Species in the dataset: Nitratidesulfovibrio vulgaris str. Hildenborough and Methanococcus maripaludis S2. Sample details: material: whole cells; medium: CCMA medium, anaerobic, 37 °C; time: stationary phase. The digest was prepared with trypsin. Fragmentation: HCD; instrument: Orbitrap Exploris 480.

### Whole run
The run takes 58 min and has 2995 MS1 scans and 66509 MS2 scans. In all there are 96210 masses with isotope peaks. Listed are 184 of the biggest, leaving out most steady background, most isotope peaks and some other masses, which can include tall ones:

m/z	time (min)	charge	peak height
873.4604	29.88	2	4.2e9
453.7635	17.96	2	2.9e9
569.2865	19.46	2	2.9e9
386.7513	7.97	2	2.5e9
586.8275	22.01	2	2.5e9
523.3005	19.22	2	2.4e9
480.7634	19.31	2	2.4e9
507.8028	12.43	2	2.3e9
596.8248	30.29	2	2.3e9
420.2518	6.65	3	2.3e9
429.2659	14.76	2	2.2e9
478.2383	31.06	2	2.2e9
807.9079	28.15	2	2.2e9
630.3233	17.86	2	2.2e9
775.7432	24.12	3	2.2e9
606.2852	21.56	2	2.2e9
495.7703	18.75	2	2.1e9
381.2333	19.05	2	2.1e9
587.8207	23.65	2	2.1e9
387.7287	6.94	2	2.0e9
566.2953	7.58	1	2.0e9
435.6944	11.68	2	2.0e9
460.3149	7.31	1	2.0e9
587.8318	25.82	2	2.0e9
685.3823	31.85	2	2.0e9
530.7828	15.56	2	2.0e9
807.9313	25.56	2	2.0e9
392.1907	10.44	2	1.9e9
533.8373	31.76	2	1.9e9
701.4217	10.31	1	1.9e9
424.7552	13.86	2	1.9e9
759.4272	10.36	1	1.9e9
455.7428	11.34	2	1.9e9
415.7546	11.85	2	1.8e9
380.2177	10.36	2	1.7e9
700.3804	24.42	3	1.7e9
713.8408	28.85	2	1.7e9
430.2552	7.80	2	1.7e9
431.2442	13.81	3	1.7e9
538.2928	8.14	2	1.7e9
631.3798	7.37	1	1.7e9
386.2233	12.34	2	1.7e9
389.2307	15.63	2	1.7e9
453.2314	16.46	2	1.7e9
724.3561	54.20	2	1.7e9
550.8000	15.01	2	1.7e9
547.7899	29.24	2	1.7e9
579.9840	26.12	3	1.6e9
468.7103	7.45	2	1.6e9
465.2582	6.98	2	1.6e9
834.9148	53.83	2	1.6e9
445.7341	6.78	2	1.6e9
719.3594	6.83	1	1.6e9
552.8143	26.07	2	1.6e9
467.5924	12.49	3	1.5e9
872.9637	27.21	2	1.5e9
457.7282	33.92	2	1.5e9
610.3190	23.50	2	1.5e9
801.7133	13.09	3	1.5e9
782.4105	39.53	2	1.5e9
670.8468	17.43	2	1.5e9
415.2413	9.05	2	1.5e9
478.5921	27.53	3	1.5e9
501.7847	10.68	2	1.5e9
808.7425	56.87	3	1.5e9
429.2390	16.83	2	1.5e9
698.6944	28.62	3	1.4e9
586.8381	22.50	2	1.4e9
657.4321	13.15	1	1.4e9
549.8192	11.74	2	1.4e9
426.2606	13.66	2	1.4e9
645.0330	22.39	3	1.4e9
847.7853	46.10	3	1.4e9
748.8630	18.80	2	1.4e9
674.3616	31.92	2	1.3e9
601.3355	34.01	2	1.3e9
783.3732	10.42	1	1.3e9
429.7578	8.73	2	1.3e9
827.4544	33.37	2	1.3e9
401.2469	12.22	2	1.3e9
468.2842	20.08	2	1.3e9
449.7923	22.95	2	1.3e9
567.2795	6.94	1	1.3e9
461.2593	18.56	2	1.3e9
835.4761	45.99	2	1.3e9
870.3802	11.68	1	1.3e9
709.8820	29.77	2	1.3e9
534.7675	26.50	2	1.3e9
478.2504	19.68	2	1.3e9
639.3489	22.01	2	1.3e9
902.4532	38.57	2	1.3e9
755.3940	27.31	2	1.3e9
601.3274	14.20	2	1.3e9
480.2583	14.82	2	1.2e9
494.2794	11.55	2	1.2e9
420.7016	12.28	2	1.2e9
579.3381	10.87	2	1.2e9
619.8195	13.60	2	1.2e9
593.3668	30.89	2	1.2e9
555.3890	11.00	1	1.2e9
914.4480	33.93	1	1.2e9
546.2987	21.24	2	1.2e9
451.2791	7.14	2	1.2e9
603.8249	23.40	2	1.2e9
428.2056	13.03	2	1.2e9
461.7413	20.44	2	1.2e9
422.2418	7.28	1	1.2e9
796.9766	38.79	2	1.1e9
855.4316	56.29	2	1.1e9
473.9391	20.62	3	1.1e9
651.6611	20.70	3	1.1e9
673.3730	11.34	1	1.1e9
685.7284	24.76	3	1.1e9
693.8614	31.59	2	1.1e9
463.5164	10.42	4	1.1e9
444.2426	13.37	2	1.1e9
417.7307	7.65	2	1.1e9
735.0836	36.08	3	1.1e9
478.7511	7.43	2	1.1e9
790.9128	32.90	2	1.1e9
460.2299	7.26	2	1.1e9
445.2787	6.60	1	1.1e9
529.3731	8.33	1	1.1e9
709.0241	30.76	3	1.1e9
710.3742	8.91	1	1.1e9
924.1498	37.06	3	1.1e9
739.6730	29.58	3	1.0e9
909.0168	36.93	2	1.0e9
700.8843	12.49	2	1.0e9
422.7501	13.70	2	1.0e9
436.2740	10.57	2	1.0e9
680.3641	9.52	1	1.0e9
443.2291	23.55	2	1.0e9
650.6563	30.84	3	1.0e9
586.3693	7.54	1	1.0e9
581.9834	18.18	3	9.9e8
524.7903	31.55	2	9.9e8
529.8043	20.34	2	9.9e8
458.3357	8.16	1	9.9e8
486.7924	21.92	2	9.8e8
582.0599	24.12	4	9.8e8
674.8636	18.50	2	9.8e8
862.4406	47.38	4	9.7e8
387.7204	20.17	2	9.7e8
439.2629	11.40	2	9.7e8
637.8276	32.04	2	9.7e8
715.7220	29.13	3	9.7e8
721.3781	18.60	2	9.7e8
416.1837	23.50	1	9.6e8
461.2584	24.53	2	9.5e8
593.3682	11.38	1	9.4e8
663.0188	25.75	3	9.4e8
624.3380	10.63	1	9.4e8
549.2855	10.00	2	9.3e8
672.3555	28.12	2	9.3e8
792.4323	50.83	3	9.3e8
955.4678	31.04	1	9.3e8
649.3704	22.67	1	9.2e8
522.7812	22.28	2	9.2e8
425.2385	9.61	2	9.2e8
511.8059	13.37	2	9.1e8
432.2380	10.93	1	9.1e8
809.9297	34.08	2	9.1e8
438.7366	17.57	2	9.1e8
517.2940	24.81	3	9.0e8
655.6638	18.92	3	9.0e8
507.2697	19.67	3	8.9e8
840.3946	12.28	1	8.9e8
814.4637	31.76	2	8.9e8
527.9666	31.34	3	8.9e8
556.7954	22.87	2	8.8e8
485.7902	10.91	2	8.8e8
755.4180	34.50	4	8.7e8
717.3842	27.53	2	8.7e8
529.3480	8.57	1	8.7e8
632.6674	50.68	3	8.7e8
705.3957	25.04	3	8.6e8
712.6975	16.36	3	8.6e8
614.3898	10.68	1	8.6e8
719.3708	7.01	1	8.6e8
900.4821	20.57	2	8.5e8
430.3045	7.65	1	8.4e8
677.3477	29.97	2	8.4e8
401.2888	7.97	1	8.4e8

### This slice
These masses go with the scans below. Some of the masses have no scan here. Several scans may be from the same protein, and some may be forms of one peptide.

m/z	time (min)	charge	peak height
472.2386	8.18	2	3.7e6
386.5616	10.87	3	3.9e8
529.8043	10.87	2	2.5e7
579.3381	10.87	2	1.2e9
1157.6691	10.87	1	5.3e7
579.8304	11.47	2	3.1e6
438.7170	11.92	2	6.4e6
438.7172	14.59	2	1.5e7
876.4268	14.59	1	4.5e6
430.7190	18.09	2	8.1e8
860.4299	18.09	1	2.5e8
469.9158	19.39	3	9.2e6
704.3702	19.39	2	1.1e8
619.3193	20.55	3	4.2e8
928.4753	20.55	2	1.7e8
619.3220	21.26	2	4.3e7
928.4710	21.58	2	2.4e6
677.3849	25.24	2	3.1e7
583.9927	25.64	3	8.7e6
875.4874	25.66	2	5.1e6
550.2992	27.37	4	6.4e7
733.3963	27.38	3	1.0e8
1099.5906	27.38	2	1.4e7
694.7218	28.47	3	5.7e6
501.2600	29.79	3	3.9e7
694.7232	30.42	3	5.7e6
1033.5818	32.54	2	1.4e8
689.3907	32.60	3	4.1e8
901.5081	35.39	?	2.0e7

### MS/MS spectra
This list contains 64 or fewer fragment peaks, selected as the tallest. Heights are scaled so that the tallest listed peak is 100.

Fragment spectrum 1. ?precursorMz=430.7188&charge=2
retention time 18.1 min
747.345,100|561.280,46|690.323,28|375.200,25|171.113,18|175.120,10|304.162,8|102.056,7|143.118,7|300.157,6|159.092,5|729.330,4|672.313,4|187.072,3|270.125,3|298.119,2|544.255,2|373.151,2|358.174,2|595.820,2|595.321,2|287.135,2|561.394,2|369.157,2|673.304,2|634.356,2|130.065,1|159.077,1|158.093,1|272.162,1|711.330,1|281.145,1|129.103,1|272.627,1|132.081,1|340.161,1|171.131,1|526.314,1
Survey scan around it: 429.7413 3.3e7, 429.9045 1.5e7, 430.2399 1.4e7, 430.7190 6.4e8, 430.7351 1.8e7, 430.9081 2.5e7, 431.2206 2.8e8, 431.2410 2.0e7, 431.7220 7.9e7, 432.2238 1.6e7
Peak labels: y1 (175.120) | y2 (304.162) | y3 (375.200) | y4 (561.280) | y4++ (281.145) | y5 (690.323) | y6 (747.345) | b2 (171.113) | b3 (300.157) | y1-NH3 (158.093) | y2-NH3 (287.135) | y3-NH3 (358.174) | y4-NH3 (544.255) | y5-H2O (672.313) | y6-H2O (729.330) | a2 (143.118) | a3 (272.162) | internal GE-CO (159.077) | internal GE (187.072) | internal GEW (373.151) | imm(E) (102.056) | imm(W) (159.092)
Likeliest peptide: LGEWAER, confident
Protein: Sulfite reductase, dissimilatory-type subunit beta (dsvB, P45575, Nitratidesulfovibrio vulgaris)

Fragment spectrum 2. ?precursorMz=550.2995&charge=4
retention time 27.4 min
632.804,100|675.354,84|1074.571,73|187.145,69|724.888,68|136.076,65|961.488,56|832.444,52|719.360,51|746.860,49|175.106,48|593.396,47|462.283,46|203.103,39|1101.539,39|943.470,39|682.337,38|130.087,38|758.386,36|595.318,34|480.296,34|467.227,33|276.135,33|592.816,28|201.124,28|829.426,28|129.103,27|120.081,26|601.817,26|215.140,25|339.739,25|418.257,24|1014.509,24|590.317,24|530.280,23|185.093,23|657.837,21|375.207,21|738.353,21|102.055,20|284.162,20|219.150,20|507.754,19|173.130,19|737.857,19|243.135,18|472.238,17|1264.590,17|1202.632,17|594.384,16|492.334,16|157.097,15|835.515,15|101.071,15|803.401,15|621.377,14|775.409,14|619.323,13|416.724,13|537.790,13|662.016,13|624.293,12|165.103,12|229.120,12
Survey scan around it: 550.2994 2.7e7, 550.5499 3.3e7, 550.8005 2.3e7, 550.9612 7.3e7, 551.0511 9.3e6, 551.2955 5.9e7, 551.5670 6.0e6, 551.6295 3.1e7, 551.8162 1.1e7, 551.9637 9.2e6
Peak labels: y3 (467.227) | y4 (595.318) | y5 (758.386) | y6 (829.426) | y7 (943.470) | y7++ (472.238) | y8 (1014.509) | y8++ (507.754) | y9 (1101.539) | y10 (1264.590) | y10++ (632.804) | y11++ (682.337) | y12++ (746.860) | y13++ (803.401) | y15+++ (619.323) | y16+++ (662.016) | b2 (215.140) | b4 (480.296) | b7 (835.515) | b7++ (418.257) | b17+++ (675.354) | y10-NH3++ (624.293) | y12-H2O++ (737.857) | y12-NH3++ (738.353) | b4-H2O (462.283) | a2 (187.145) | internal EV-CO (201.124) | internal EV (229.120) | internal IE (243.135) | internal IKHI (492.334) | imm(E) (102.055) | imm(Y) (136.076)
Likeliest peptide: TIKHIIEVYSANAYKYER, confident
Protein: Sulfite reductase, dissimilatory-type subunit beta (dsvB, P45575, Nitratidesulfovibrio vulgaris)
Likely also present: TTVFQLEIEEEGKK, 3+, precursor 550.96. Ions: b2 (203.103) | y5 (590.317) | y6 (719.360) | y7 (832.444) | y8 (961.488) | y9 (1074.571) | y10 (1202.632)

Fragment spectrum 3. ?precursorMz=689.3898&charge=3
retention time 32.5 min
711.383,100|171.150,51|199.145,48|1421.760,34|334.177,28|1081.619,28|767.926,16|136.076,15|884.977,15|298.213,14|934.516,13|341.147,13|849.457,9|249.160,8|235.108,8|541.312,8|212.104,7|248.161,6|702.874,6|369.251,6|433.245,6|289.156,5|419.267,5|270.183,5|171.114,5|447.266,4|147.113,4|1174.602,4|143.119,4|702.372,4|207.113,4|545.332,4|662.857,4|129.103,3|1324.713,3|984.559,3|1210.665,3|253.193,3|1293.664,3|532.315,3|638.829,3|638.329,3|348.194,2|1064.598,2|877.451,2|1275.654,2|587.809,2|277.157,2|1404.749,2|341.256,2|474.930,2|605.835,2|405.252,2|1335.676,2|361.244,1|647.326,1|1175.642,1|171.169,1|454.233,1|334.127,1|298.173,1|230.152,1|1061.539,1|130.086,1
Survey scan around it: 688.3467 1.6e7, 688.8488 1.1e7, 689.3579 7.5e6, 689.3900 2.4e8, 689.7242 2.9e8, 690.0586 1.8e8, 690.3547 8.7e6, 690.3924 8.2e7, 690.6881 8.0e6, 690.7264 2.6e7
Peak labels: y1 (147.113) | y2 (248.161) | y3 (361.244) | y5 (545.332) | y8 (984.559) | y9 (1081.619) | y9++ (541.312) | y10 (1210.665) | y10++ (605.835) | y11 (1324.713) | y11++ (662.857) | y12 (1421.760) | y12++ (711.383) | y13++ (767.926) | y14++ (849.457) | y15++ (884.977) | y16++ (934.516) | b2 (199.145) | b3 (298.213) | b4 (369.251) | b5 (532.315) | y1-H2O (129.103) | y1-NH3 (130.086) | y2-H2O (230.152) | y12-H2O++ (702.372) | y12-NH3++ (702.874) | a2 (171.150) | a4 (341.256) | internal VA-CO (143.119) | internal VA (171.114) | internal AY-CO (207.113) | internal PN (212.104) | internal AY (235.108) | internal YI-CO (249.160) | internal VVA (270.183) | internal YI (277.157) | internal VAY (334.177) | internal PNE (341.147) | internal AYI (348.194) | internal VVAY (433.245) | internal VAYI (447.266) | internal IPNE (454.233) | imm(Y) (136.076)
Likeliest peptide: VVVAYIPNEPPRWPSLTK, confident
Protein: Sulfite reductase, dissimilatory-type subunit beta (dsvB, P45575, Nitratidesulfovibrio vulgaris)

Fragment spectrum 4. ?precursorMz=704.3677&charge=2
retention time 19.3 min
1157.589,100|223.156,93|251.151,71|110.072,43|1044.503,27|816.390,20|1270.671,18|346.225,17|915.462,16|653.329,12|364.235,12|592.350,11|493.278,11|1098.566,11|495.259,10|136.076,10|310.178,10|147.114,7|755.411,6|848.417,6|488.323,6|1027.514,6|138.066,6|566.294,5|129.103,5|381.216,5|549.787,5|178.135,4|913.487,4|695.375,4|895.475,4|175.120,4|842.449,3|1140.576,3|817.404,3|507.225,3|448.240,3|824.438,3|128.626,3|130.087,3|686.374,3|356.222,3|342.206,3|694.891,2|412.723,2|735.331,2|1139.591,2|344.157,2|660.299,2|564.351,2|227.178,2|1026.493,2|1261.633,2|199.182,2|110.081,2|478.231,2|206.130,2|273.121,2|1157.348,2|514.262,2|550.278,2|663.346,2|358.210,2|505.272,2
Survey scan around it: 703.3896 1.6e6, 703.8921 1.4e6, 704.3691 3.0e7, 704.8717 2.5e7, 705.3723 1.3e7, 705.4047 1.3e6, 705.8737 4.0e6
Peak labels: y1 (147.114) | y2 (310.178) | y3 (381.216) | y4 (495.259) | y5 (566.294) | y6 (653.329) | y7 (816.390) | y8 (915.462) | y9 (1044.503) | y10 (1157.589) | y11 (1270.671) | b2 (251.151) | b3 (364.235) | b4 (493.278) | b5 (592.350) | b6 (755.411) | b7 (842.449) | b8 (913.487) | b9 (1027.514) | b9++ (514.262) | b10 (1098.566) | b10++ (549.787) | b11 (1261.633) | y1-H2O (129.103) | y1-NH3 (130.087) | y4-NH3 (478.231) | y9-H2O (1026.493) | y10-H2O (1139.591) | y10-NH3 (1140.576) | b3-H2O (346.225) | b7-H2O (824.438) | b7-H2O++ (412.723) | b8-H2O (895.475) | b8-H2O++ (448.240) | a2 (223.156) | a5 (564.351) | p-H2O++ (695.375) | internal II-CO (199.182) | internal II (227.178) | internal SAN (273.121) | internal IEV (342.206) | internal SANA (344.157) | internal IIE (356.222) | imm(H) (110.072) | imm(Y) (136.076)
Likeliest peptide: HIIEVYSANAYK, confident
Protein: Sulfite reductase, dissimilatory-type subunit beta (dsvB, P45575, Nitratidesulfovibrio vulgaris)

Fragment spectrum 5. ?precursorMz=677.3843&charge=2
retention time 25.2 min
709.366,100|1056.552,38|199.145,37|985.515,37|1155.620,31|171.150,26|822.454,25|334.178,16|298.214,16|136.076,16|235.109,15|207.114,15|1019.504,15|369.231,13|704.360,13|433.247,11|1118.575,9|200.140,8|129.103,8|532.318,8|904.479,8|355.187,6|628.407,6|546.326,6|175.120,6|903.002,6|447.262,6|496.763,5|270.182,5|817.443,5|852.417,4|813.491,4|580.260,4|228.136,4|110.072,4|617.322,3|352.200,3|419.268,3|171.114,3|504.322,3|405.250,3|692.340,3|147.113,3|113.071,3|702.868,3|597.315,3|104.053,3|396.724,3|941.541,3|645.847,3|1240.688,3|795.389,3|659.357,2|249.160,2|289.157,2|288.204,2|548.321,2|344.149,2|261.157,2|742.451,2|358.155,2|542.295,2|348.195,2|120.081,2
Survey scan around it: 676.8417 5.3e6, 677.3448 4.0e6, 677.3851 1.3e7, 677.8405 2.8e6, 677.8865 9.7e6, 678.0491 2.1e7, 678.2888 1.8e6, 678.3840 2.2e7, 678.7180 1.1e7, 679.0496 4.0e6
Relative to scan 3, the neutral mass is about 712.39 Da lighter. The peaks in common include that scan's b2, b3 and b5. Shifted by that mass, divided by the ion's charge: scan 3's y12 to 709.366 (y6 here), y12++ to 355.187 (y6++ here).
Peak labels: y1 (175.120) | y6 (709.366) | y6++ (355.187) | y7 (822.454) | y8 (985.515) | y9 (1056.552) | y10 (1155.620) | b2 (199.145) | b3 (298.214) | b5 (532.318) | b7 (742.451) | y3-NH3 (352.200) | y6-NH3 (692.340) | a2 (171.150) | a5 (504.322) | internal VA (171.114) | internal VVA (270.182) | internal AYI (348.195) | internal VVAY (433.247) | internal VAYI (447.262) | imm(Y) (136.076)
Likeliest peptide: VVVAYIPNEPPR, confident
Protein: Sulfite reductase, dissimilatory-type subunit beta (dsvB, P45575, Nitratidesulfovibrio vulgaris)
Likely also present: AYVDSLSAEEIR, 2+, precursor 676.84. Ions: b2 (235.109) | y2 (288.204) | b3 (334.178) | y6 (704.360) | y7 (817.443) | y8 (904.479) | y9 (1019.504) | y10 (1118.575)

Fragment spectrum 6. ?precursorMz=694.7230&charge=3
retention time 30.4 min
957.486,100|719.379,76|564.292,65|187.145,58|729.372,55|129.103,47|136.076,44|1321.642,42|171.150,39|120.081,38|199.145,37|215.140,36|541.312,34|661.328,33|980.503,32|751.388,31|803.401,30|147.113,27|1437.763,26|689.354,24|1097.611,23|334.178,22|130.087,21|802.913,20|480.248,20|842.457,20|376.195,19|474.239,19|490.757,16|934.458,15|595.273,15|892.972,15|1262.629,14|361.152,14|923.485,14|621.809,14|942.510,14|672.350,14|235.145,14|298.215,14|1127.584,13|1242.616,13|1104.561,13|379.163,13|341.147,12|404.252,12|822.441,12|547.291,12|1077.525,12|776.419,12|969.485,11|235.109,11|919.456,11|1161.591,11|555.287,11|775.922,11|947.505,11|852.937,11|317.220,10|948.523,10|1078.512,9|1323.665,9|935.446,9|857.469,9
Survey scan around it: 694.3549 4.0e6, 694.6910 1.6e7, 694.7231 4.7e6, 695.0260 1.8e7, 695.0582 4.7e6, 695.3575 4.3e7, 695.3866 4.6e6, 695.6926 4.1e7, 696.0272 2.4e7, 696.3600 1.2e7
Peak labels: no ion series assigned
Likeliest peptide: unknown

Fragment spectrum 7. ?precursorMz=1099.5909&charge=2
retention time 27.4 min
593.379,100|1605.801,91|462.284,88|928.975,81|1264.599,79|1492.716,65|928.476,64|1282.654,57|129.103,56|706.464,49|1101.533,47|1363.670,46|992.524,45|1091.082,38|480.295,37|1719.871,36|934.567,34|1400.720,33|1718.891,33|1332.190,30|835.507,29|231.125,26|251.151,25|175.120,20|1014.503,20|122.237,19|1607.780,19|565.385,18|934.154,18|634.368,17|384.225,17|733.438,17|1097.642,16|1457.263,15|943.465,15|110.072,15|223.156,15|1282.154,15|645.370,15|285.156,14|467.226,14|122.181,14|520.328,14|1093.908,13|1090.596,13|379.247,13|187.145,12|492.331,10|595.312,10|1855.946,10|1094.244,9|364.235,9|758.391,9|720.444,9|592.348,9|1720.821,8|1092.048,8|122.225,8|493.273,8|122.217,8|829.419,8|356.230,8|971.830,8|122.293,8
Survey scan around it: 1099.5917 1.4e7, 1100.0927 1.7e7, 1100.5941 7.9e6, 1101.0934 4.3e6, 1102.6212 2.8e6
The same neutral mass as scan 2, in a different charge state and at about the same time. Shared peaks include scan 2's b7, y3, y5, y6, y7, y8, y9 and y10.
Peak labels: y1 (175.120) | y3 (467.226) | y5 (758.391) | y6 (829.419) | y7 (943.465) | y8 (1014.503) | y9 (1101.533) | y10 (1264.599) | y11 (1363.670) | y12 (1492.716) | y13 (1605.801) | y14 (1718.891) | y15 (1855.946) | y15++ (928.476) | y16++ (992.524) | b4 (480.295) | b5 (593.379) | b6 (706.464) | b7 (835.507) | b8 (934.567) | b9 (1097.642) | b4-H2O (462.284) | a2 (187.145) | a5 (565.385) | p-H2O++ (1090.596) | p-NH3++ (1091.082) | internal HI-CO (223.156) | internal HI (251.151) | internal HII (364.235) | internal IKH (379.247) | internal IKHI (492.331) | imm(H) (110.072) | y15++ isotope (928.975)
Likeliest peptide: TIKHIIEVYSANAYKYER, confident
Protein: Sulfite reductase, dissimilatory-type subunit beta (dsvB, P45575, Nitratidesulfovibrio vulgaris)

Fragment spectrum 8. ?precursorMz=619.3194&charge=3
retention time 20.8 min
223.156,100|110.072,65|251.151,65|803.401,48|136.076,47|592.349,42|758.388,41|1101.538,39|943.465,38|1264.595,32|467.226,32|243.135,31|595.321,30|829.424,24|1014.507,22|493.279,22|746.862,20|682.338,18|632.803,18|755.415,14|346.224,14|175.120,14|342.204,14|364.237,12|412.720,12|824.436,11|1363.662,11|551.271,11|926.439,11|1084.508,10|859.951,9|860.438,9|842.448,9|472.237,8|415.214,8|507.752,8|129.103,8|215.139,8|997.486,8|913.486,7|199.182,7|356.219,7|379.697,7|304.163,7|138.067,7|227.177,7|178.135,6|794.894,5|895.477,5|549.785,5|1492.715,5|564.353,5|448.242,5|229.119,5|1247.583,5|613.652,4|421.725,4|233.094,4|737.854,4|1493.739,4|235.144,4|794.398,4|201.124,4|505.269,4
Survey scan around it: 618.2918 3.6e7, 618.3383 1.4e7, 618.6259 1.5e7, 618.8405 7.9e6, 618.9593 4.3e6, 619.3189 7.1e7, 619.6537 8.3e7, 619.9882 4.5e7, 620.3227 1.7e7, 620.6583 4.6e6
Against scan 7, the neutral mass is about 342.23 Da lighter. The peaks in common include that scan's y5, y6, y7, y8, y9, y10, y11 and y12. Shifted by that mass: that scan's b5 to 251.151 (b2 here), b6 to 364.237 (b3 here), b7 to 493.279 (b4 here), b8 to 592.349 (b5 here), b9 to 755.415 (b6 here).
Peak labels: y1 (175.120) | y2 (304.163) | y3 (467.226) | y4 (595.321) | y5 (758.388) | y5++ (379.697) | y6 (829.424) | y6++ (415.214) | y7 (943.465) | y7++ (472.237) | y8 (1014.507) | y8++ (507.752) | y9 (1101.538) | y9++ (551.271) | y10 (1264.595) | y10++ (632.803) | y11 (1363.662) | y11++ (682.338) | y12 (1492.715) | y12++ (746.862) | y13++ (803.401) | y14++ (859.951) | b2 (251.151) | b3 (364.237) | b4 (493.279) | b5 (592.349) | b6 (755.415) | b7 (842.448) | b7++ (421.725) | b8 (913.486) | b10++ (549.785) | y7-NH3 (926.439) | y8-NH3 (997.486) | y9-NH3 (1084.508) | y10-NH3 (1247.583) | y12-H2O++ (737.854) | y13-H2O++ (794.398) | y13-NH3++ (794.894) | b3-H2O (346.224) | b7-H2O (824.436) | b7-H2O++ (412.720) | b8-H2O (895.477) | b8-H2O++ (448.242) | a2 (223.156) | a5 (564.353) | p-NH3+++ (613.652) | internal II-CO (199.182) | internal EV-CO (201.124) | internal IE-CO (215.139) | internal II (227.177) | internal EV (229.119) | internal IE (243.135) | internal IEV (342.204) | internal IIE (356.219) | internal IEVY (505.269) | imm(H) (110.072) | imm(Y) (136.076)
Likeliest peptide: HIIEVYSANAYKYER, confident
Protein: Sulfite reductase, dissimilatory-type subunit beta (dsvB, P45575, Nitratidesulfovibrio vulgaris)

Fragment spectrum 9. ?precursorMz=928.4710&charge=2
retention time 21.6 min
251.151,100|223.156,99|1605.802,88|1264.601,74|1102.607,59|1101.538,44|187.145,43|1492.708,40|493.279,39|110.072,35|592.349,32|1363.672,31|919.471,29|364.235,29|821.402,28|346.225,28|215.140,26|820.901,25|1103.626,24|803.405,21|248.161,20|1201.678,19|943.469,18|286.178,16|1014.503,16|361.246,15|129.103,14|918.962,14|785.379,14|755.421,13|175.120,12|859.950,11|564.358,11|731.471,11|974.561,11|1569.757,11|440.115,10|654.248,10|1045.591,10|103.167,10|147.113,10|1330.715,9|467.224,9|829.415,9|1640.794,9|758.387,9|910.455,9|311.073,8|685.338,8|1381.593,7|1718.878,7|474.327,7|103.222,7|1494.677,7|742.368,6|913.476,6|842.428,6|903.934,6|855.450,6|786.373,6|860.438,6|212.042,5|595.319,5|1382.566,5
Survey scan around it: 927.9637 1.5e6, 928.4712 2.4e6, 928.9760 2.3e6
The same neutral mass as scan 8, in a different charge state. Recurring here: that scan's y7, y8, y9, y10, y11, y12, y13++ and y14++.
Peak labels: y1 (175.120) | y3 (467.224) | y4 (595.319) | y5 (758.387) | y6 (829.415) | y7 (943.469) | y8 (1014.503) | y9 (1101.538) | y10 (1264.601) | y11 (1363.672) | y12 (1492.708) | y13 (1605.802) | y13++ (803.405) | y14 (1718.878) | y14++ (859.950) | b2 (251.151) | b3 (364.235) | b4 (493.279) | b5 (592.349) | b6 (755.421) | b8 (913.476) | b3-H2O (346.225) | a2 (223.156) | p-H2O++ (919.471) | imm(H) (110.072)
Likeliest peptide: HIIEVYSANAYKYER, confident
Protein: Sulfite reductase, dissimilatory-type subunit beta (dsvB, P45575, Nitratidesulfovibrio vulgaris)

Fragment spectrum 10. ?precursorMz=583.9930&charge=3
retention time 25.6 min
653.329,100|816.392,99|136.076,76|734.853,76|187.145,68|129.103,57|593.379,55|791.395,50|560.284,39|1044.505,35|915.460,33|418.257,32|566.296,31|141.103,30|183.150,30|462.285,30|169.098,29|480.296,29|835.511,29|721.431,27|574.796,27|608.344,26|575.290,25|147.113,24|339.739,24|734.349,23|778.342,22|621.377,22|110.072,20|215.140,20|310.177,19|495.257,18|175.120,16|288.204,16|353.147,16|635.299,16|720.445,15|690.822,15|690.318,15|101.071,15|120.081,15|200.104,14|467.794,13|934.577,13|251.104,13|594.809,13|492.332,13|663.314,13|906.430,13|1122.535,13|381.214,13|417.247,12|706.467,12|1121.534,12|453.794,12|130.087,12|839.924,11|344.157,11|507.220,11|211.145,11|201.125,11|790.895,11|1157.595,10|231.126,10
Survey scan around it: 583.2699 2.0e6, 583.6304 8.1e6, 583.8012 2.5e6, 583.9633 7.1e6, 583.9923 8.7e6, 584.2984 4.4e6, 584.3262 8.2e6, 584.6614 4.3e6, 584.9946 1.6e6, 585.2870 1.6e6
Relative to scan 4, the neutral mass is about 342.24 Da heavier. Recurring here: scan 4's y3, y4, y5, y6, y7, y8, y9 and y10. Moved by the same mass: that scan's b2 to 593.379 (b5 here), b3 to 706.467 (b6 here), b4 to 835.511 (b7 here), b5 to 934.577 (b8 here).
Peak labels: y1 (147.113) | y2 (310.177) | y3 (381.214) | y4 (495.257) | y5 (566.296) | y6 (653.329) | y7 (816.392) | y8 (915.460) | y9 (1044.505) | y10 (1157.595) | b2 (215.140) | b4 (480.296) | b5 (593.379) | b6 (706.467) | b7 (835.511) | b7++ (418.257) | b8 (934.577) | b8++ (467.794) | y1-H2O (129.103) | y1-NH3 (130.087) | b4-H2O (462.285) | a2 (187.145) | internal YS (251.104) | internal SANA (344.157) | internal IKHI (492.332) | imm(H) (110.072) | imm(Y) (136.076)
Likeliest peptide: TIKHIIEVYSANAYK, confident
Protein: Sulfite reductase, dissimilatory-type subunit beta (dsvB, P45575, Nitratidesulfovibrio vulgaris)
Likely also present: APIAQFSQKDMDELR, 3+, precursor 583.63. Ions: b2 (169.098) | y1 (175.120) | y2 (288.204) | y3 (417.247) | y5 (663.314) | y6 (778.342) | y9 (1121.534)

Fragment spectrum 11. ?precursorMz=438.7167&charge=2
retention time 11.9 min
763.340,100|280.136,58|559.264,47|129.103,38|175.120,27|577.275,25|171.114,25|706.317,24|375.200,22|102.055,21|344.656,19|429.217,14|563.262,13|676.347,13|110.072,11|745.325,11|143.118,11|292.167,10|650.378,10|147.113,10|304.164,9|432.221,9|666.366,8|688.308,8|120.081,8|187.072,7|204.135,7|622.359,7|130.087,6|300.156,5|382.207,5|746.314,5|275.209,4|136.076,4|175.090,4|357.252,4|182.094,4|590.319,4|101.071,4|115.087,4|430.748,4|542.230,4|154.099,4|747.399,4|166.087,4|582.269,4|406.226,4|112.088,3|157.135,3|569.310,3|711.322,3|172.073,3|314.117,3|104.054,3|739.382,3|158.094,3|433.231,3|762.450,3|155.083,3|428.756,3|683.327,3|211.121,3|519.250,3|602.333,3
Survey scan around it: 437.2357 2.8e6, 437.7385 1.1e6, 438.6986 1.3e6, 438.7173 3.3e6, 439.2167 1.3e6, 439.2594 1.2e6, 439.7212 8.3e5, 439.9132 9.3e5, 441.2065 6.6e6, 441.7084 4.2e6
Compared with scan 1, this peptide measures about 16.00 Da heavier. Shared peaks include scan 1's b2, b3, y1, y2 and y3. Moved by the same mass: that scan's y4 to 577.275, y5 to 706.317, y6 to 763.340.
Peak labels: y1 (175.120) | y2 (304.164) | y3 (375.200) | y4 (577.275) | y5 (706.317) | y6 (763.340) | b2 (171.114) | b3 (300.156) | y1-NH3 (158.094) | y4-H2O (559.264) | y4-H2O++ (280.136) | y5-H2O (688.308) | y5-H2O++ (344.656) | y6-H2O (745.325) | y6-NH3 (746.314) | a2 (143.118) | internal GE (187.072) | imm(E) (102.055) | imm(R-NH3) (112.088)
Likeliest peptide: LGEW(+15.99)AER, probable
Protein: Sulfite reductase, dissimilatory-type subunit beta (dsvB, P45575, Nitratidesulfovibrio vulgaris)

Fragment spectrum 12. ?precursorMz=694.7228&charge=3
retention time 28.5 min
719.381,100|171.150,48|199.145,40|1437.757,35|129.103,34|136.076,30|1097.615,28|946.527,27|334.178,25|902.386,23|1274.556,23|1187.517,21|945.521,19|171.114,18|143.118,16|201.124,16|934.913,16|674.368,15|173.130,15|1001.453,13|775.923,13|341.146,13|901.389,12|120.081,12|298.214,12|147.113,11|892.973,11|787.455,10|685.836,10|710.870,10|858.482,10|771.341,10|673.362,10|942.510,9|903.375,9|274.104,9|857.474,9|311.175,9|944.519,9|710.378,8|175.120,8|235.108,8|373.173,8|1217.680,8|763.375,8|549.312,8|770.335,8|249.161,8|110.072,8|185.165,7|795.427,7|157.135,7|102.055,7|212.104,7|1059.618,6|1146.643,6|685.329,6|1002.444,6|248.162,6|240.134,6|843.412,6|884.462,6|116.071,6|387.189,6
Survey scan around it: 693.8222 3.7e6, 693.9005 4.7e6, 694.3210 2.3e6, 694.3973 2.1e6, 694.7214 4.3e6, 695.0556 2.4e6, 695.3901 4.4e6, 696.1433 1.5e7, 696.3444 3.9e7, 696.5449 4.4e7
Peak labels: y1 (147.113) | y2 (248.162) | y9 (1097.615) | y9++ (549.312) | y12 (1437.757) | y12++ (719.381) | y13++ (775.923) | y15++ (892.973) | y16++ (942.510) | b2 (199.145) | b3 (298.214) | y1-H2O (129.103) | y2-NH3++ (116.071) | y12-H2O++ (710.378) | y12-NH3++ (710.870) | y15-NH3++ (884.462) | a2 (171.150) | internal VA-CO (143.118) | internal VA (171.114) | internal SL-CO (173.130) | internal SL (201.124) | internal PN (212.104) | internal AY (235.108) | internal VAY (334.178) | internal PNE (341.146) | imm(E) (102.055) | imm(Y) (136.076)
Likeliest peptide: VVVAYIPNEPPRW(+15.99)PSLTK, unlikely
Protein: Sulfite reductase, dissimilatory-type subunit beta (dsvB, P45575, Nitratidesulfovibrio vulgaris), if the peptide is right

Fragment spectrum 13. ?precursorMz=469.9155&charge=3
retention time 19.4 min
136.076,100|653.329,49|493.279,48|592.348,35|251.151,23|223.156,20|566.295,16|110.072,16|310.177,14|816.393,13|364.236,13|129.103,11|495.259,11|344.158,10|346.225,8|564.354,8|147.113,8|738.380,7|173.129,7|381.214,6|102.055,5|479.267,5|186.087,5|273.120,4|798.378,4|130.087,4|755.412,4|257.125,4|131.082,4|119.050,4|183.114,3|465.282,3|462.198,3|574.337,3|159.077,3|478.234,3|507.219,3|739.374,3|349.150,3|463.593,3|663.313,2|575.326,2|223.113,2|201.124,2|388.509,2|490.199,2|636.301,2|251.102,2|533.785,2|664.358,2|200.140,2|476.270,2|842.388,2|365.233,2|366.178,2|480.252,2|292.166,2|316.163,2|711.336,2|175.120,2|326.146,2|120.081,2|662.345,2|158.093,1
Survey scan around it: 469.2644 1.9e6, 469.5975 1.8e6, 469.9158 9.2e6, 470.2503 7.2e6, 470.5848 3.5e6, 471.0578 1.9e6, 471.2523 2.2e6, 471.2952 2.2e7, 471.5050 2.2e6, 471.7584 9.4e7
The same neutral mass as scan 4, in a different charge state and at about the same time. Shared peaks include scan 4's b6, y1, y2, y3, y4, y5, y6 and y7.
Peak labels: y1 (147.113) | y2 (310.177) | y3 (381.214) | y4 (495.259) | y5 (566.295) | y6 (653.329) | y7 (816.393) | b2 (251.151) | b3 (364.236) | b4 (493.279) | b5 (592.348) | b6 (755.412) | y1-H2O (129.103) | y1-NH3 (130.087) | y2-H2O (292.166) | y4-NH3 (478.234) | y6-NH3 (636.301) | y7-H2O (798.378) | b3-H2O (346.225) | b5-H2O (574.337) | a2 (223.156) | a4 (465.282) | a5 (564.354) | internal SA-CO (131.082) | internal AN-CO (158.093) | internal SA (159.077) | internal AN (186.087) | internal YS (251.102) | internal ANA (257.125) | internal SAN (273.120) | internal SANA (344.158) | internal NAY (349.150) | imm(E) (102.055) | imm(H) (110.072) | imm(Y) (136.076)
Likeliest peptide: HIIEVYSANAYK, confident
Protein: Sulfite reductase, dissimilatory-type subunit beta (dsvB, P45575, Nitratidesulfovibrio vulgaris)

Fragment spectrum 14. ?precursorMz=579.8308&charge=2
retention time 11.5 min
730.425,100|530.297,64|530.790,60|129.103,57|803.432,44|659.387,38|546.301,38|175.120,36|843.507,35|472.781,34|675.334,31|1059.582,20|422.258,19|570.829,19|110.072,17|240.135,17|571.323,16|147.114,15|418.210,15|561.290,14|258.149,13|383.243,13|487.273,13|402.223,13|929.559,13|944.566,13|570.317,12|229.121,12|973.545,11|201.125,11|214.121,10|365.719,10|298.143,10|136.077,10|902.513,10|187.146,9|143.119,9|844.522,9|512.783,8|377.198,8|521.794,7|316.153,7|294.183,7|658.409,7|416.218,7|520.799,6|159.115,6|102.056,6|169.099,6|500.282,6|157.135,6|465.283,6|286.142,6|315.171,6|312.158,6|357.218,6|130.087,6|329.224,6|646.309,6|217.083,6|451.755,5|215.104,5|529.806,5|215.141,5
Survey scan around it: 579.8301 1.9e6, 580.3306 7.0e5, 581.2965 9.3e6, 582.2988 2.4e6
Peak labels: y1 (175.120) | y3 (418.210) | y4 (546.301) | y5 (659.387) | y6 (730.425) | y6++ (365.719) | y7 (843.507) | y7++ (422.258) | y8 (944.566) | y8++ (472.781) | y9 (1059.582) | y9++ (530.297) | b2 (215.104) | b3 (316.153) | b5 (500.282) | b3-H2O (298.143) | p-H2O++ (570.829) | p-NH3++ (571.323) | internal TI-CO (187.146) | internal TI (215.141) | internal N(+0.98)T (217.083) | imm(E) (102.056)
Likeliest peptide: VN(+0.98)TIAIKNER, confident
Protein: Sulfite reductase, dissimilatory-type subunit beta (dsvB, P45575, Nitratidesulfovibrio vulgaris)

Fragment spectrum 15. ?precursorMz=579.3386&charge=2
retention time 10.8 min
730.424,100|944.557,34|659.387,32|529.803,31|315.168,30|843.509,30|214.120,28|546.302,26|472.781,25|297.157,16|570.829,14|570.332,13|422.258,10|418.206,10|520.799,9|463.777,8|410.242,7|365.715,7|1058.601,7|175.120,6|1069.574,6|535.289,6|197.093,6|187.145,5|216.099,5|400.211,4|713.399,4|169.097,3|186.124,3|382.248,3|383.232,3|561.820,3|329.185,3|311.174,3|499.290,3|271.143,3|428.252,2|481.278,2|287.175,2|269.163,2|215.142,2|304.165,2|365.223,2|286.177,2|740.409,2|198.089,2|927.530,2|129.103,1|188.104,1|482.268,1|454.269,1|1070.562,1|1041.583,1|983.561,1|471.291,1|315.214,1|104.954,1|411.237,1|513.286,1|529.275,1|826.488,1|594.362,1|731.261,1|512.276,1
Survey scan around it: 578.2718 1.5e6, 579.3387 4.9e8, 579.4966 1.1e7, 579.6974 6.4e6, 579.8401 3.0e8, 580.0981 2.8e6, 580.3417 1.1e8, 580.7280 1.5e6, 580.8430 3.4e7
Against scan 14, the neutral mass is about 0.98 Da lighter. The peaks in common include that scan's y4, y5, y6, y6++, y7, y7++, y8 and y8++. Shifted by that mass, divided by the ion's charge: that scan's b2 to 214.120, b3 to 315.168, b5 to 499.290, y9 to 1058.601, y9++ to 529.803.
Peak labels: y1 (175.120) | y2 (304.165) | y3 (418.206) | y4 (546.302) | y5 (659.387) | y6 (730.424) | y6++ (365.715) | y7 (843.509) | y7++ (422.258) | y8 (944.557) | y8++ (472.781) | y9 (1058.601) | y9++ (529.803) | b2 (214.120) | b3 (315.168) | b4 (428.252) | b5 (499.290) | b9 (983.561) | y4-NH3 (529.275) | y6-NH3 (713.399) | y7-NH3 (826.488) | y8-NH3 (927.530) | y8-H2O++ (463.777) | y9-NH3 (1041.583) | y9-H2O++ (520.799) | b2-NH3 (197.093) | b3-H2O (297.157) | b4-H2O (410.242) | b5-H2O (481.278) | b5-NH3 (482.268) | b6-H2O (594.362) | a2 (186.124) | a3 (287.175) | a5 (471.291) | p-H2O++ (570.332) | p-NH3++ (570.829) | internal TI-CO (187.145) | internal NT-CO (188.104) | internal NT-H2O (198.089) | internal TI (215.142) | internal NT (216.099) | internal TIA (286.177) | internal NTI-H2O (311.174) | internal NTI (329.185)
Likeliest peptide: VNTIAIKNER, confident
Protein: Sulfite reductase, dissimilatory-type subunit beta (dsvB, P45575, Nitratidesulfovibrio vulgaris)

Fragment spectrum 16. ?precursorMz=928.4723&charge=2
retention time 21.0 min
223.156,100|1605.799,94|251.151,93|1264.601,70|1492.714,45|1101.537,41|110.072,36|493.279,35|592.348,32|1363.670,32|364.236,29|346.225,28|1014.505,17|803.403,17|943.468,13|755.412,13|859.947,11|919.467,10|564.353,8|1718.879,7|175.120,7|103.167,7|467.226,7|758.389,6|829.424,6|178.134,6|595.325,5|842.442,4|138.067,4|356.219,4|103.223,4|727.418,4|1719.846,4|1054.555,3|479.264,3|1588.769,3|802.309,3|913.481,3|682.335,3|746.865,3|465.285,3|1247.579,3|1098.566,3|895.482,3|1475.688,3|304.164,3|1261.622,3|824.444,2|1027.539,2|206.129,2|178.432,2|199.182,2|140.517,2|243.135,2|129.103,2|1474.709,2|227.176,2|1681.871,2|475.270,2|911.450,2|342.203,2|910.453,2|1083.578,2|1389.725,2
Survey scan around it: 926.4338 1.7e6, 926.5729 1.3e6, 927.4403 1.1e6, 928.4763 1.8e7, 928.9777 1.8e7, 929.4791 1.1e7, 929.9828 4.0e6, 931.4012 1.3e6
The same precursor as scan 9. Recurring here: that scan's y9, y10, y11, y12, y13, y13++, y14 and y14++.
Peak labels: y1 (175.120) | y2 (304.164) | y3 (467.226) | y4 (595.325) | y5 (758.389) | y6 (829.424) | y7 (943.468) | y8 (1014.505) | y9 (1101.537) | y10 (1264.601) | y11 (1363.670) | y11++ (682.335) | y12 (1492.714) | y12++ (746.865) | y13 (1605.799) | y13++ (803.403) | y14 (1718.879) | y14++ (859.947) | b2 (251.151) | b3 (364.236) | b4 (493.279) | b5 (592.348) | b6 (755.412) | b7 (842.442) | b8 (913.481) | b10 (1098.566) | b11 (1261.622) | b12 (1389.725) | y10-NH3 (1247.579) | y12-H2O (1474.709) | y12-NH3 (1475.688) | y13-NH3 (1588.769) | b3-H2O (346.225) | b4-H2O (475.270) | a2 (223.156) | a4 (465.285) | a5 (564.353) | a6 (727.418) | p-H2O++ (919.467) | internal II-CO (199.182) | internal II (227.176) | internal IE (243.135) | internal IEV (342.203) | internal IIE (356.219) | imm(H) (110.072)
Likeliest peptide: HIIEVYSANAYKYER, confident
Protein: Sulfite reductase, dissimilatory-type subunit beta (dsvB, P45575, Nitratidesulfovibrio vulgaris)

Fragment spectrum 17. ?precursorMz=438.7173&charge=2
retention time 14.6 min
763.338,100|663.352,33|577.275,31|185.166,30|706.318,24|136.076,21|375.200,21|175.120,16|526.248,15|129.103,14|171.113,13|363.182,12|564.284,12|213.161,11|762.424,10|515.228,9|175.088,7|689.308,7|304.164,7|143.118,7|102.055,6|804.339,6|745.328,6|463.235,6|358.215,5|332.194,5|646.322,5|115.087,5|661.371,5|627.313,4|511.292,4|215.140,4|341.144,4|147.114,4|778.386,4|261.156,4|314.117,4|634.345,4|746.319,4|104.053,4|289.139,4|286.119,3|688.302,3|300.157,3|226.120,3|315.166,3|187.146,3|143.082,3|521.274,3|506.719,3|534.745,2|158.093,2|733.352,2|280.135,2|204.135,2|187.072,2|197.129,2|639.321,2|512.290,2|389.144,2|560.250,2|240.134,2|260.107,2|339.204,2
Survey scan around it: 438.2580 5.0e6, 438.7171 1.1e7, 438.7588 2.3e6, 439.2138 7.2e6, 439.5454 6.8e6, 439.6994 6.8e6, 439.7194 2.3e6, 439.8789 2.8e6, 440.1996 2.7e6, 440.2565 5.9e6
The same precursor as scan 11, but 3 min later. Shared peaks include that scan's b2, b3, y1, y2, y3, y4, y5 and y6.
Peak labels: y1 (175.120) | y2 (304.164) | y3 (375.200) | y4 (577.275) | y4++ (289.139) | y5 (706.318) | y6 (763.338) | b2 (171.113) | b3 (300.157) | y1-NH3 (158.093) | y4-NH3 (560.250) | y4-H2O++ (280.135) | y5-H2O (688.302) | y6-H2O (745.328) | y6-NH3 (746.319) | a2 (143.118) | internal GE (187.072) | internal GEW(+15.99) (389.144) | imm(E) (102.055)
Likeliest peptide: LGEW(+15.99)AER, probable
Protein: Sulfite reductase, dissimilatory-type subunit beta (dsvB, P45575, Nitratidesulfovibrio vulgaris)

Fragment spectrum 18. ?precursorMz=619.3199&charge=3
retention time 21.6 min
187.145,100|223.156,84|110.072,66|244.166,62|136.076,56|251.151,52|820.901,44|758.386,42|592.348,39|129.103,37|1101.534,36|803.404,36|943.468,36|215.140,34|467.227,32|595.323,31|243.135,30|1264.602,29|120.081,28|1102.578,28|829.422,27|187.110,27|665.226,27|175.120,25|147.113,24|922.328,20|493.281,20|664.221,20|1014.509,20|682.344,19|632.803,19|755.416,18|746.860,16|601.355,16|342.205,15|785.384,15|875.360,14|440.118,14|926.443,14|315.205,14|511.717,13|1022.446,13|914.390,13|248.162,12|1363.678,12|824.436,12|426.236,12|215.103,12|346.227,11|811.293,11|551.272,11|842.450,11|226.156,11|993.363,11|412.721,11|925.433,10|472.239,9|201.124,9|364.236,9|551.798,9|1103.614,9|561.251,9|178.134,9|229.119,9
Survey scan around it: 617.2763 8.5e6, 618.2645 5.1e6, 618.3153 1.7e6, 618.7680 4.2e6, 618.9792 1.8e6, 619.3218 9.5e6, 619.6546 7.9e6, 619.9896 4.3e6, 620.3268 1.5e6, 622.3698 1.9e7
Same precursor as scan 8. The peaks in common include that scan's y9, y9++, y10, y10++, y11, y11++, y12++ and y13++.
Peak labels: y1 (175.120) | y3 (467.227) | y4 (595.323) | y5 (758.386) | y6 (829.422) | y7 (943.468) | y7++ (472.239) | y8 (1014.509) | y9 (1101.534) | y9++ (551.272) | y10 (1264.602) | y10++ (632.803) | y11 (1363.678) | y11++ (682.344) | y12++ (746.860) | y13++ (803.404) | b2 (251.151) | b3 (364.236) | b4 (493.281) | b5 (592.348) | b6 (755.416) | b7 (842.450) | y7-NH3 (926.443) | b3-H2O (346.227) | b7-H2O (824.436) | b7-H2O++ (412.721) | a2 (223.156) | internal EV-CO (201.124) | internal IE-CO (215.140) | internal EV (229.119) | internal IE (243.135) | internal IEV (342.205) | imm(H) (110.072) | imm(Y) (136.076)
Likeliest peptide: HIIEVYSANAYKYER, confident
Protein: Sulfite reductase, dissimilatory-type subunit beta (dsvB, P45575, Nitratidesulfovibrio vulgaris)

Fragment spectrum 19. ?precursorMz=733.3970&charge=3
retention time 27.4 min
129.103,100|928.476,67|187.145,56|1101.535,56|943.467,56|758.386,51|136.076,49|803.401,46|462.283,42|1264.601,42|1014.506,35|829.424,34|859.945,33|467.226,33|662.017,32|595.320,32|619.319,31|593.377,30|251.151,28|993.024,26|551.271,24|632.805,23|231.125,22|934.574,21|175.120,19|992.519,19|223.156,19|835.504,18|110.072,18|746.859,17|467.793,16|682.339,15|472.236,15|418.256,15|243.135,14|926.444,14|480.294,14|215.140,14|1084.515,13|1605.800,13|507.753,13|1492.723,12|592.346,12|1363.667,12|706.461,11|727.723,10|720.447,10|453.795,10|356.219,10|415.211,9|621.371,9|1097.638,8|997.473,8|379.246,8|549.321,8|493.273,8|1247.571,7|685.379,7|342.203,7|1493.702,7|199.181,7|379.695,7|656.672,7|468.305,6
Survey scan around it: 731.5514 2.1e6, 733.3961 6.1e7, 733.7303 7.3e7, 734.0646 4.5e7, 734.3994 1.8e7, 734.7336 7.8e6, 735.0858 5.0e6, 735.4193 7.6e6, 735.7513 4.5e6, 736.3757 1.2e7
Same neutral mass as scan 2, at another charge and at about the same time. The peaks in common include that scan's y9, y10, y10++, y11++, y12++, y13++, y15+++ and y16+++.
Peak labels: y1 (175.120) | y3 (467.226) | y4 (595.320) | y5 (758.386) | y5++ (379.695) | y6 (829.424) | y6++ (415.211) | y7 (943.467) | y7++ (472.236) | y8 (1014.506) | y8++ (507.753) | y9 (1101.535) | y9++ (551.271) | y10 (1264.601) | y10++ (632.805) | y11 (1363.667) | y11++ (682.339) | y12 (1492.723) | y12++ (746.859) | y13 (1605.800) | y13++ (803.401) | y14++ (859.945) | y15++ (928.476) | y15+++ (619.319) | y16++ (992.519) | y16+++ (662.017) | b2 (215.140) | b4 (480.294) | b5 (593.377) | b6 (706.461) | b7 (835.504) | b7++ (418.256) | b8 (934.574) | b8++ (467.793) | b9 (1097.638) | b9++ (549.321) | b12++ (685.379) | y7-NH3 (926.444) | y8-NH3 (997.473) | y9-NH3 (1084.515) | y10-NH3 (1247.571) | b4-H2O (462.283) | a2 (187.145) | p-NH3+++ (727.723) | internal HI-CO (223.156) | internal IE (243.135) | internal HI (251.151) | internal IEV (342.203) | internal IIE (356.219) | internal IKH (379.246) | imm(H) (110.072) | imm(Y) (136.076) | y16++ isotope (993.024)
Likeliest peptide: TIKHIIEVYSANAYKYER, confident
Protein: Sulfite reductase, dissimilatory-type subunit beta (dsvB, P45575, Nitratidesulfovibrio vulgaris)

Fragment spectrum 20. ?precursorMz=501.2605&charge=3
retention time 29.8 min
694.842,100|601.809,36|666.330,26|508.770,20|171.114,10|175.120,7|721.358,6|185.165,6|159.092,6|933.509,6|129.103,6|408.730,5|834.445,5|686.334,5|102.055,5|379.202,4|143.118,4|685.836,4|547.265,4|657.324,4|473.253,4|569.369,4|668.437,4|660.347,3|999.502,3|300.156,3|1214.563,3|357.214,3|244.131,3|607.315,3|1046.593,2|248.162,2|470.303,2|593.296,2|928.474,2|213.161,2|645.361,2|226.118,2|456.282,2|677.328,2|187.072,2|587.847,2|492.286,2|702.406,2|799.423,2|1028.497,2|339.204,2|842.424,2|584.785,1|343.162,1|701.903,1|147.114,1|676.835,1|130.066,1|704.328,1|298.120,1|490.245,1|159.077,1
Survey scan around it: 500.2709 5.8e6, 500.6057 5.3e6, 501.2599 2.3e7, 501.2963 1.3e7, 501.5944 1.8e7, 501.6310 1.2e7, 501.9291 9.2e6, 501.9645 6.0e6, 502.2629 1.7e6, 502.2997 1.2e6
Against scan 1, the neutral mass is about 641.34 Da heavier. Shared peaks include scan 1's b2, b3 and y1. Moved by the same mass, divided by the ion's charge: scan 1's y4++ to 601.809 (y9++ here).
Peak labels: y1 (175.120) | y3 (490.245) | y4 (547.265) | y5 (660.347) | y6++ (408.730) | y7++ (473.253) | y8++ (508.770) | y9++ (601.809) | y10++ (666.330) | y11++ (694.842) | b2 (171.114) | b3 (300.156) | b7 (842.424) | y6-NH3 (799.423) | y7-NH3 (928.474) | y8-NH3 (999.502) | y9-NH3++ (593.296) | y10-H2O++ (657.324) | y11-H2O++ (685.836) | y11-NH3++ (686.334) | a2 (143.118) | internal GE-CO (159.077) | internal GE (187.072) | imm(E) (102.055) | imm(W) (159.092)
Likeliest peptide: LGEWAERIGWER, confident
Protein: Sulfite reductase, dissimilatory-type subunit beta (dsvB, P45575, Nitratidesulfovibrio vulgaris)
Likely also present: VLDKIVINDIMTK, 3+, precursor 501.30. Ions: y1 (147.114) | b2 (213.161) | y2 (248.162) | y3 (379.202) | b4 (456.282) | y4 (492.286) | b5 (569.369) | y5 (607.315) | b6 (668.437) | y6 (721.358) | y7 (834.445) | y8 (933.509) | y9 (1046.593)

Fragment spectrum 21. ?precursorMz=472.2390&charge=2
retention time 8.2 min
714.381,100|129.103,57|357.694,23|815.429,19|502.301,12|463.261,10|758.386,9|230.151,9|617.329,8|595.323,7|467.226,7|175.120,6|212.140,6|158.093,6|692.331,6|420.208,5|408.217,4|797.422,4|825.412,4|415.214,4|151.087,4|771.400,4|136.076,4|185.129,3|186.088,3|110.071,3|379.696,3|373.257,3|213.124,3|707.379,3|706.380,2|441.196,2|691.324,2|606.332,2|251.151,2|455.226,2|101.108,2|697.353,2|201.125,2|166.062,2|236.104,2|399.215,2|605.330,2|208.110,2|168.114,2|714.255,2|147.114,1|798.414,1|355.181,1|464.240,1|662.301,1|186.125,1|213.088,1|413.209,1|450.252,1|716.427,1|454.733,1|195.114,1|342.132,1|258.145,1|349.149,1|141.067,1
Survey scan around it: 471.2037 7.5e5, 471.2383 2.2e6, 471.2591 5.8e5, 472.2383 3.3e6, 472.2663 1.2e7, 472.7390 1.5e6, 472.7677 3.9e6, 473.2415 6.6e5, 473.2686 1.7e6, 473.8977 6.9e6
Against scan 9, the neutral mass is about 912.46 Da lighter. The peaks in common include that scan's y1, y3, y4 and y5.
Peak labels: y1 (175.120) | y3 (467.226) | y4 (595.323) | y5 (758.386) | y5++ (379.696) | y6++ (415.214) | b2 (186.088) | b3 (349.149) | a2 (158.093) | imm(K) (101.108) | imm(Y) (136.076)
Likeliest peptide: NAYKYER, likely
Protein: Sulfite reductase, dissimilatory-type subunit beta (dsvB, P45575, Nitratidesulfovibrio vulgaris), if the peptide is right

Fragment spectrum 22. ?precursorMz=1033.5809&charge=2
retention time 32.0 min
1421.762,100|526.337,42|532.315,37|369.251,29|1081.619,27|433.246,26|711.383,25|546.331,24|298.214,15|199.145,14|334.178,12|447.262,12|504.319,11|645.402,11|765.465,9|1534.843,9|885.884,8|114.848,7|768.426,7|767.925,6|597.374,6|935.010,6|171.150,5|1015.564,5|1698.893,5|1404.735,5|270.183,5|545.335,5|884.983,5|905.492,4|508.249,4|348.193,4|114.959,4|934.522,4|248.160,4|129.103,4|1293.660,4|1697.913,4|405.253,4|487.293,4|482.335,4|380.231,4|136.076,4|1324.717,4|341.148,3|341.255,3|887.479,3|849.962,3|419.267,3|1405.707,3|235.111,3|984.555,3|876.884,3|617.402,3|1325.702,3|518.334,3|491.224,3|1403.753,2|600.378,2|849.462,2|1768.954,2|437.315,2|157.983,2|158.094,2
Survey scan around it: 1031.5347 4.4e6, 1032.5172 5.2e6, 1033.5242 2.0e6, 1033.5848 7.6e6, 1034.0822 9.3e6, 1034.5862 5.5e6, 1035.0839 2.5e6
Same neutral mass as scan 3, in a different charge state and at about the same time. The peaks in common include scan 3's y9, y11, y12, y12++, y13++, y14++, y15++ and y16++.
Peak labels: y2 (248.160) | y5 (545.335) | y8 (984.555) | y9 (1081.619) | y11 (1324.717) | y12 (1421.762) | y12++ (711.383) | y13 (1534.843) | y13++ (767.925) | y14 (1697.913) | y14++ (849.462) | y15 (1768.954) | y15++ (884.983) | y16++ (934.522) | b2 (199.145) | b3 (298.214) | b4 (369.251) | b5 (532.315) | b6 (645.402) | y1-H2O (129.103) | y12-H2O (1403.753) | y12-NH3 (1404.735) | a2 (171.150) | a4 (341.255) | a5 (504.319) | a6 (617.402) | internal AY (235.111) | internal VVA (270.183) | internal VAY (334.178) | internal PNE (341.148) | internal AYI (348.193) | internal VVAY (433.246) | internal VAYI (447.262) | imm(Y) (136.076) | y13++ isotope (768.426) | y14++ isotope (849.962)
Likeliest peptide: VVVAYIPNEPPRWPSLTK, confident
Protein: Sulfite reductase, dissimilatory-type subunit beta (dsvB, P45575, Nitratidesulfovibrio vulgaris)

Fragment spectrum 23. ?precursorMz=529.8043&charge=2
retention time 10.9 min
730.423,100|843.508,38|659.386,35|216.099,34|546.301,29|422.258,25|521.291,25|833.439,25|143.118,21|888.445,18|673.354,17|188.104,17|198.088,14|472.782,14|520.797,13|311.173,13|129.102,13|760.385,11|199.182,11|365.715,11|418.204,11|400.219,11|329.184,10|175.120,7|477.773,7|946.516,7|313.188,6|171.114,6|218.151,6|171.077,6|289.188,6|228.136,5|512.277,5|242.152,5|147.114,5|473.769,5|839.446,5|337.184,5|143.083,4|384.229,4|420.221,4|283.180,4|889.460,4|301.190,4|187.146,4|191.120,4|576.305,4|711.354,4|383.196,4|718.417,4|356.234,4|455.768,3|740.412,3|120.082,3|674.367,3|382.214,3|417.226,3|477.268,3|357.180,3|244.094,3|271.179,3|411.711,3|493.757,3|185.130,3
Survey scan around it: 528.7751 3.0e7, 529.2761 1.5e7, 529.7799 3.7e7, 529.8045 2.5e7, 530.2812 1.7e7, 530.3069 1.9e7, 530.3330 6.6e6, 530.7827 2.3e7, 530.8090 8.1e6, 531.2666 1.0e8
Relative to scan 15, this peptide measures about 99.07 Da lighter. The two peak together, so the shorter may have broken off the longer in the ion source. The peaks in common include scan 15's y3, y4, y5, y6, y6++, y7, y7++ and y8++. Shifted by that mass: scan 15's b3 to 216.099 (b2 here), b4 to 329.184 (b3 here), b5 to 400.219 (b4 here).
Peak labels: y1 (175.120) | y3 (418.204) | y4 (546.301) | y5 (659.386) | y6 (730.423) | y6++ (365.715) | y7 (843.508) | y7++ (422.258) | y8++ (472.782) | b2 (216.099) | b3 (329.184) | b4 (400.219) | b2-H2O (198.088) | b3-H2O (311.173) | b4-H2O (382.214) | b4-NH3 (383.196) | a2 (188.104) | a3 (301.190) | p-H2O++ (520.797) | p-NH3++ (521.291) | internal IA (185.130) | internal NE (244.094)
Likeliest peptide: NTIAIKNER, confident
Protein: Sulfite reductase, dissimilatory-type subunit beta (dsvB, P45575, Nitratidesulfovibrio vulgaris)

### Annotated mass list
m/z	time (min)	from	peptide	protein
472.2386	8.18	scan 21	NAYKYER (uncertain)	dsvB, if the peptide is right
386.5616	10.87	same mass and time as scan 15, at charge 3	VNTIAIKNER	dsvB
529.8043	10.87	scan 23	NTIAIKNER	dsvB
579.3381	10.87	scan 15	VNTIAIKNER	dsvB
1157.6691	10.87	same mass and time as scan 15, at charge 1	VNTIAIKNER	dsvB
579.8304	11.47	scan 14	VN(+0.98)TIAIKNER	dsvB
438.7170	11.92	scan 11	LGEW(+15.99)AER	dsvB
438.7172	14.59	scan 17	LGEW(+15.99)AER	dsvB
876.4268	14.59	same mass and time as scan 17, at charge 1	LGEW(+15.99)AER	dsvB
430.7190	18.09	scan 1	LGEWAER	dsvB
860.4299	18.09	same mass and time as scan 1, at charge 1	LGEWAER	dsvB
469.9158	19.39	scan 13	HIIEVYSANAYK	dsvB
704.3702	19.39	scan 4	HIIEVYSANAYK	dsvB
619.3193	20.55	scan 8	HIIEVYSANAYKYER	dsvB
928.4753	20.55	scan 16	HIIEVYSANAYKYER	dsvB
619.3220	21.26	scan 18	HIIEVYSANAYKYER	dsvB
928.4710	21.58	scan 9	HIIEVYSANAYKYER	dsvB
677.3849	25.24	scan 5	VVVAYIPNEPPR	dsvB
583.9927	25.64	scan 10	TIKHIIEVYSANAYK	dsvB
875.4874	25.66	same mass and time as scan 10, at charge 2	TIKHIIEVYSANAYK	dsvB
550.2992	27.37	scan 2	TIKHIIEVYSANAYKYER	dsvB
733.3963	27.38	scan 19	TIKHIIEVYSANAYKYER	dsvB
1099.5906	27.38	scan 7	TIKHIIEVYSANAYKYER	dsvB
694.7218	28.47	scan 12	VVVAYIPNEPPRW(+15.99)PSLTK (only a guess)	dsvB, if the peptide is right
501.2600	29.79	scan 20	LGEWAERIGWER	dsvB
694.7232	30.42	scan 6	unknown	-
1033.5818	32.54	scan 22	VVVAYIPNEPPRWPSLTK	dsvB
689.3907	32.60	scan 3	VVVAYIPNEPPRWPSLTK	dsvB
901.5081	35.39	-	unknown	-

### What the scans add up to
- Scans 1, 2, 3, 4, 5, 7, 8, 9, 10, 11, 13, 14, 15, 16, 17, 18, 19, 20, 22 and 23: 10 peptides of Sulfite reductase, dissimilatory-type subunit beta (dsvB, P45575, Nitratidesulfovibrio vulgaris). These scans cover residues 248-257 and 301-348 of its 381 residues. Scans 12 and 21 may belong here too.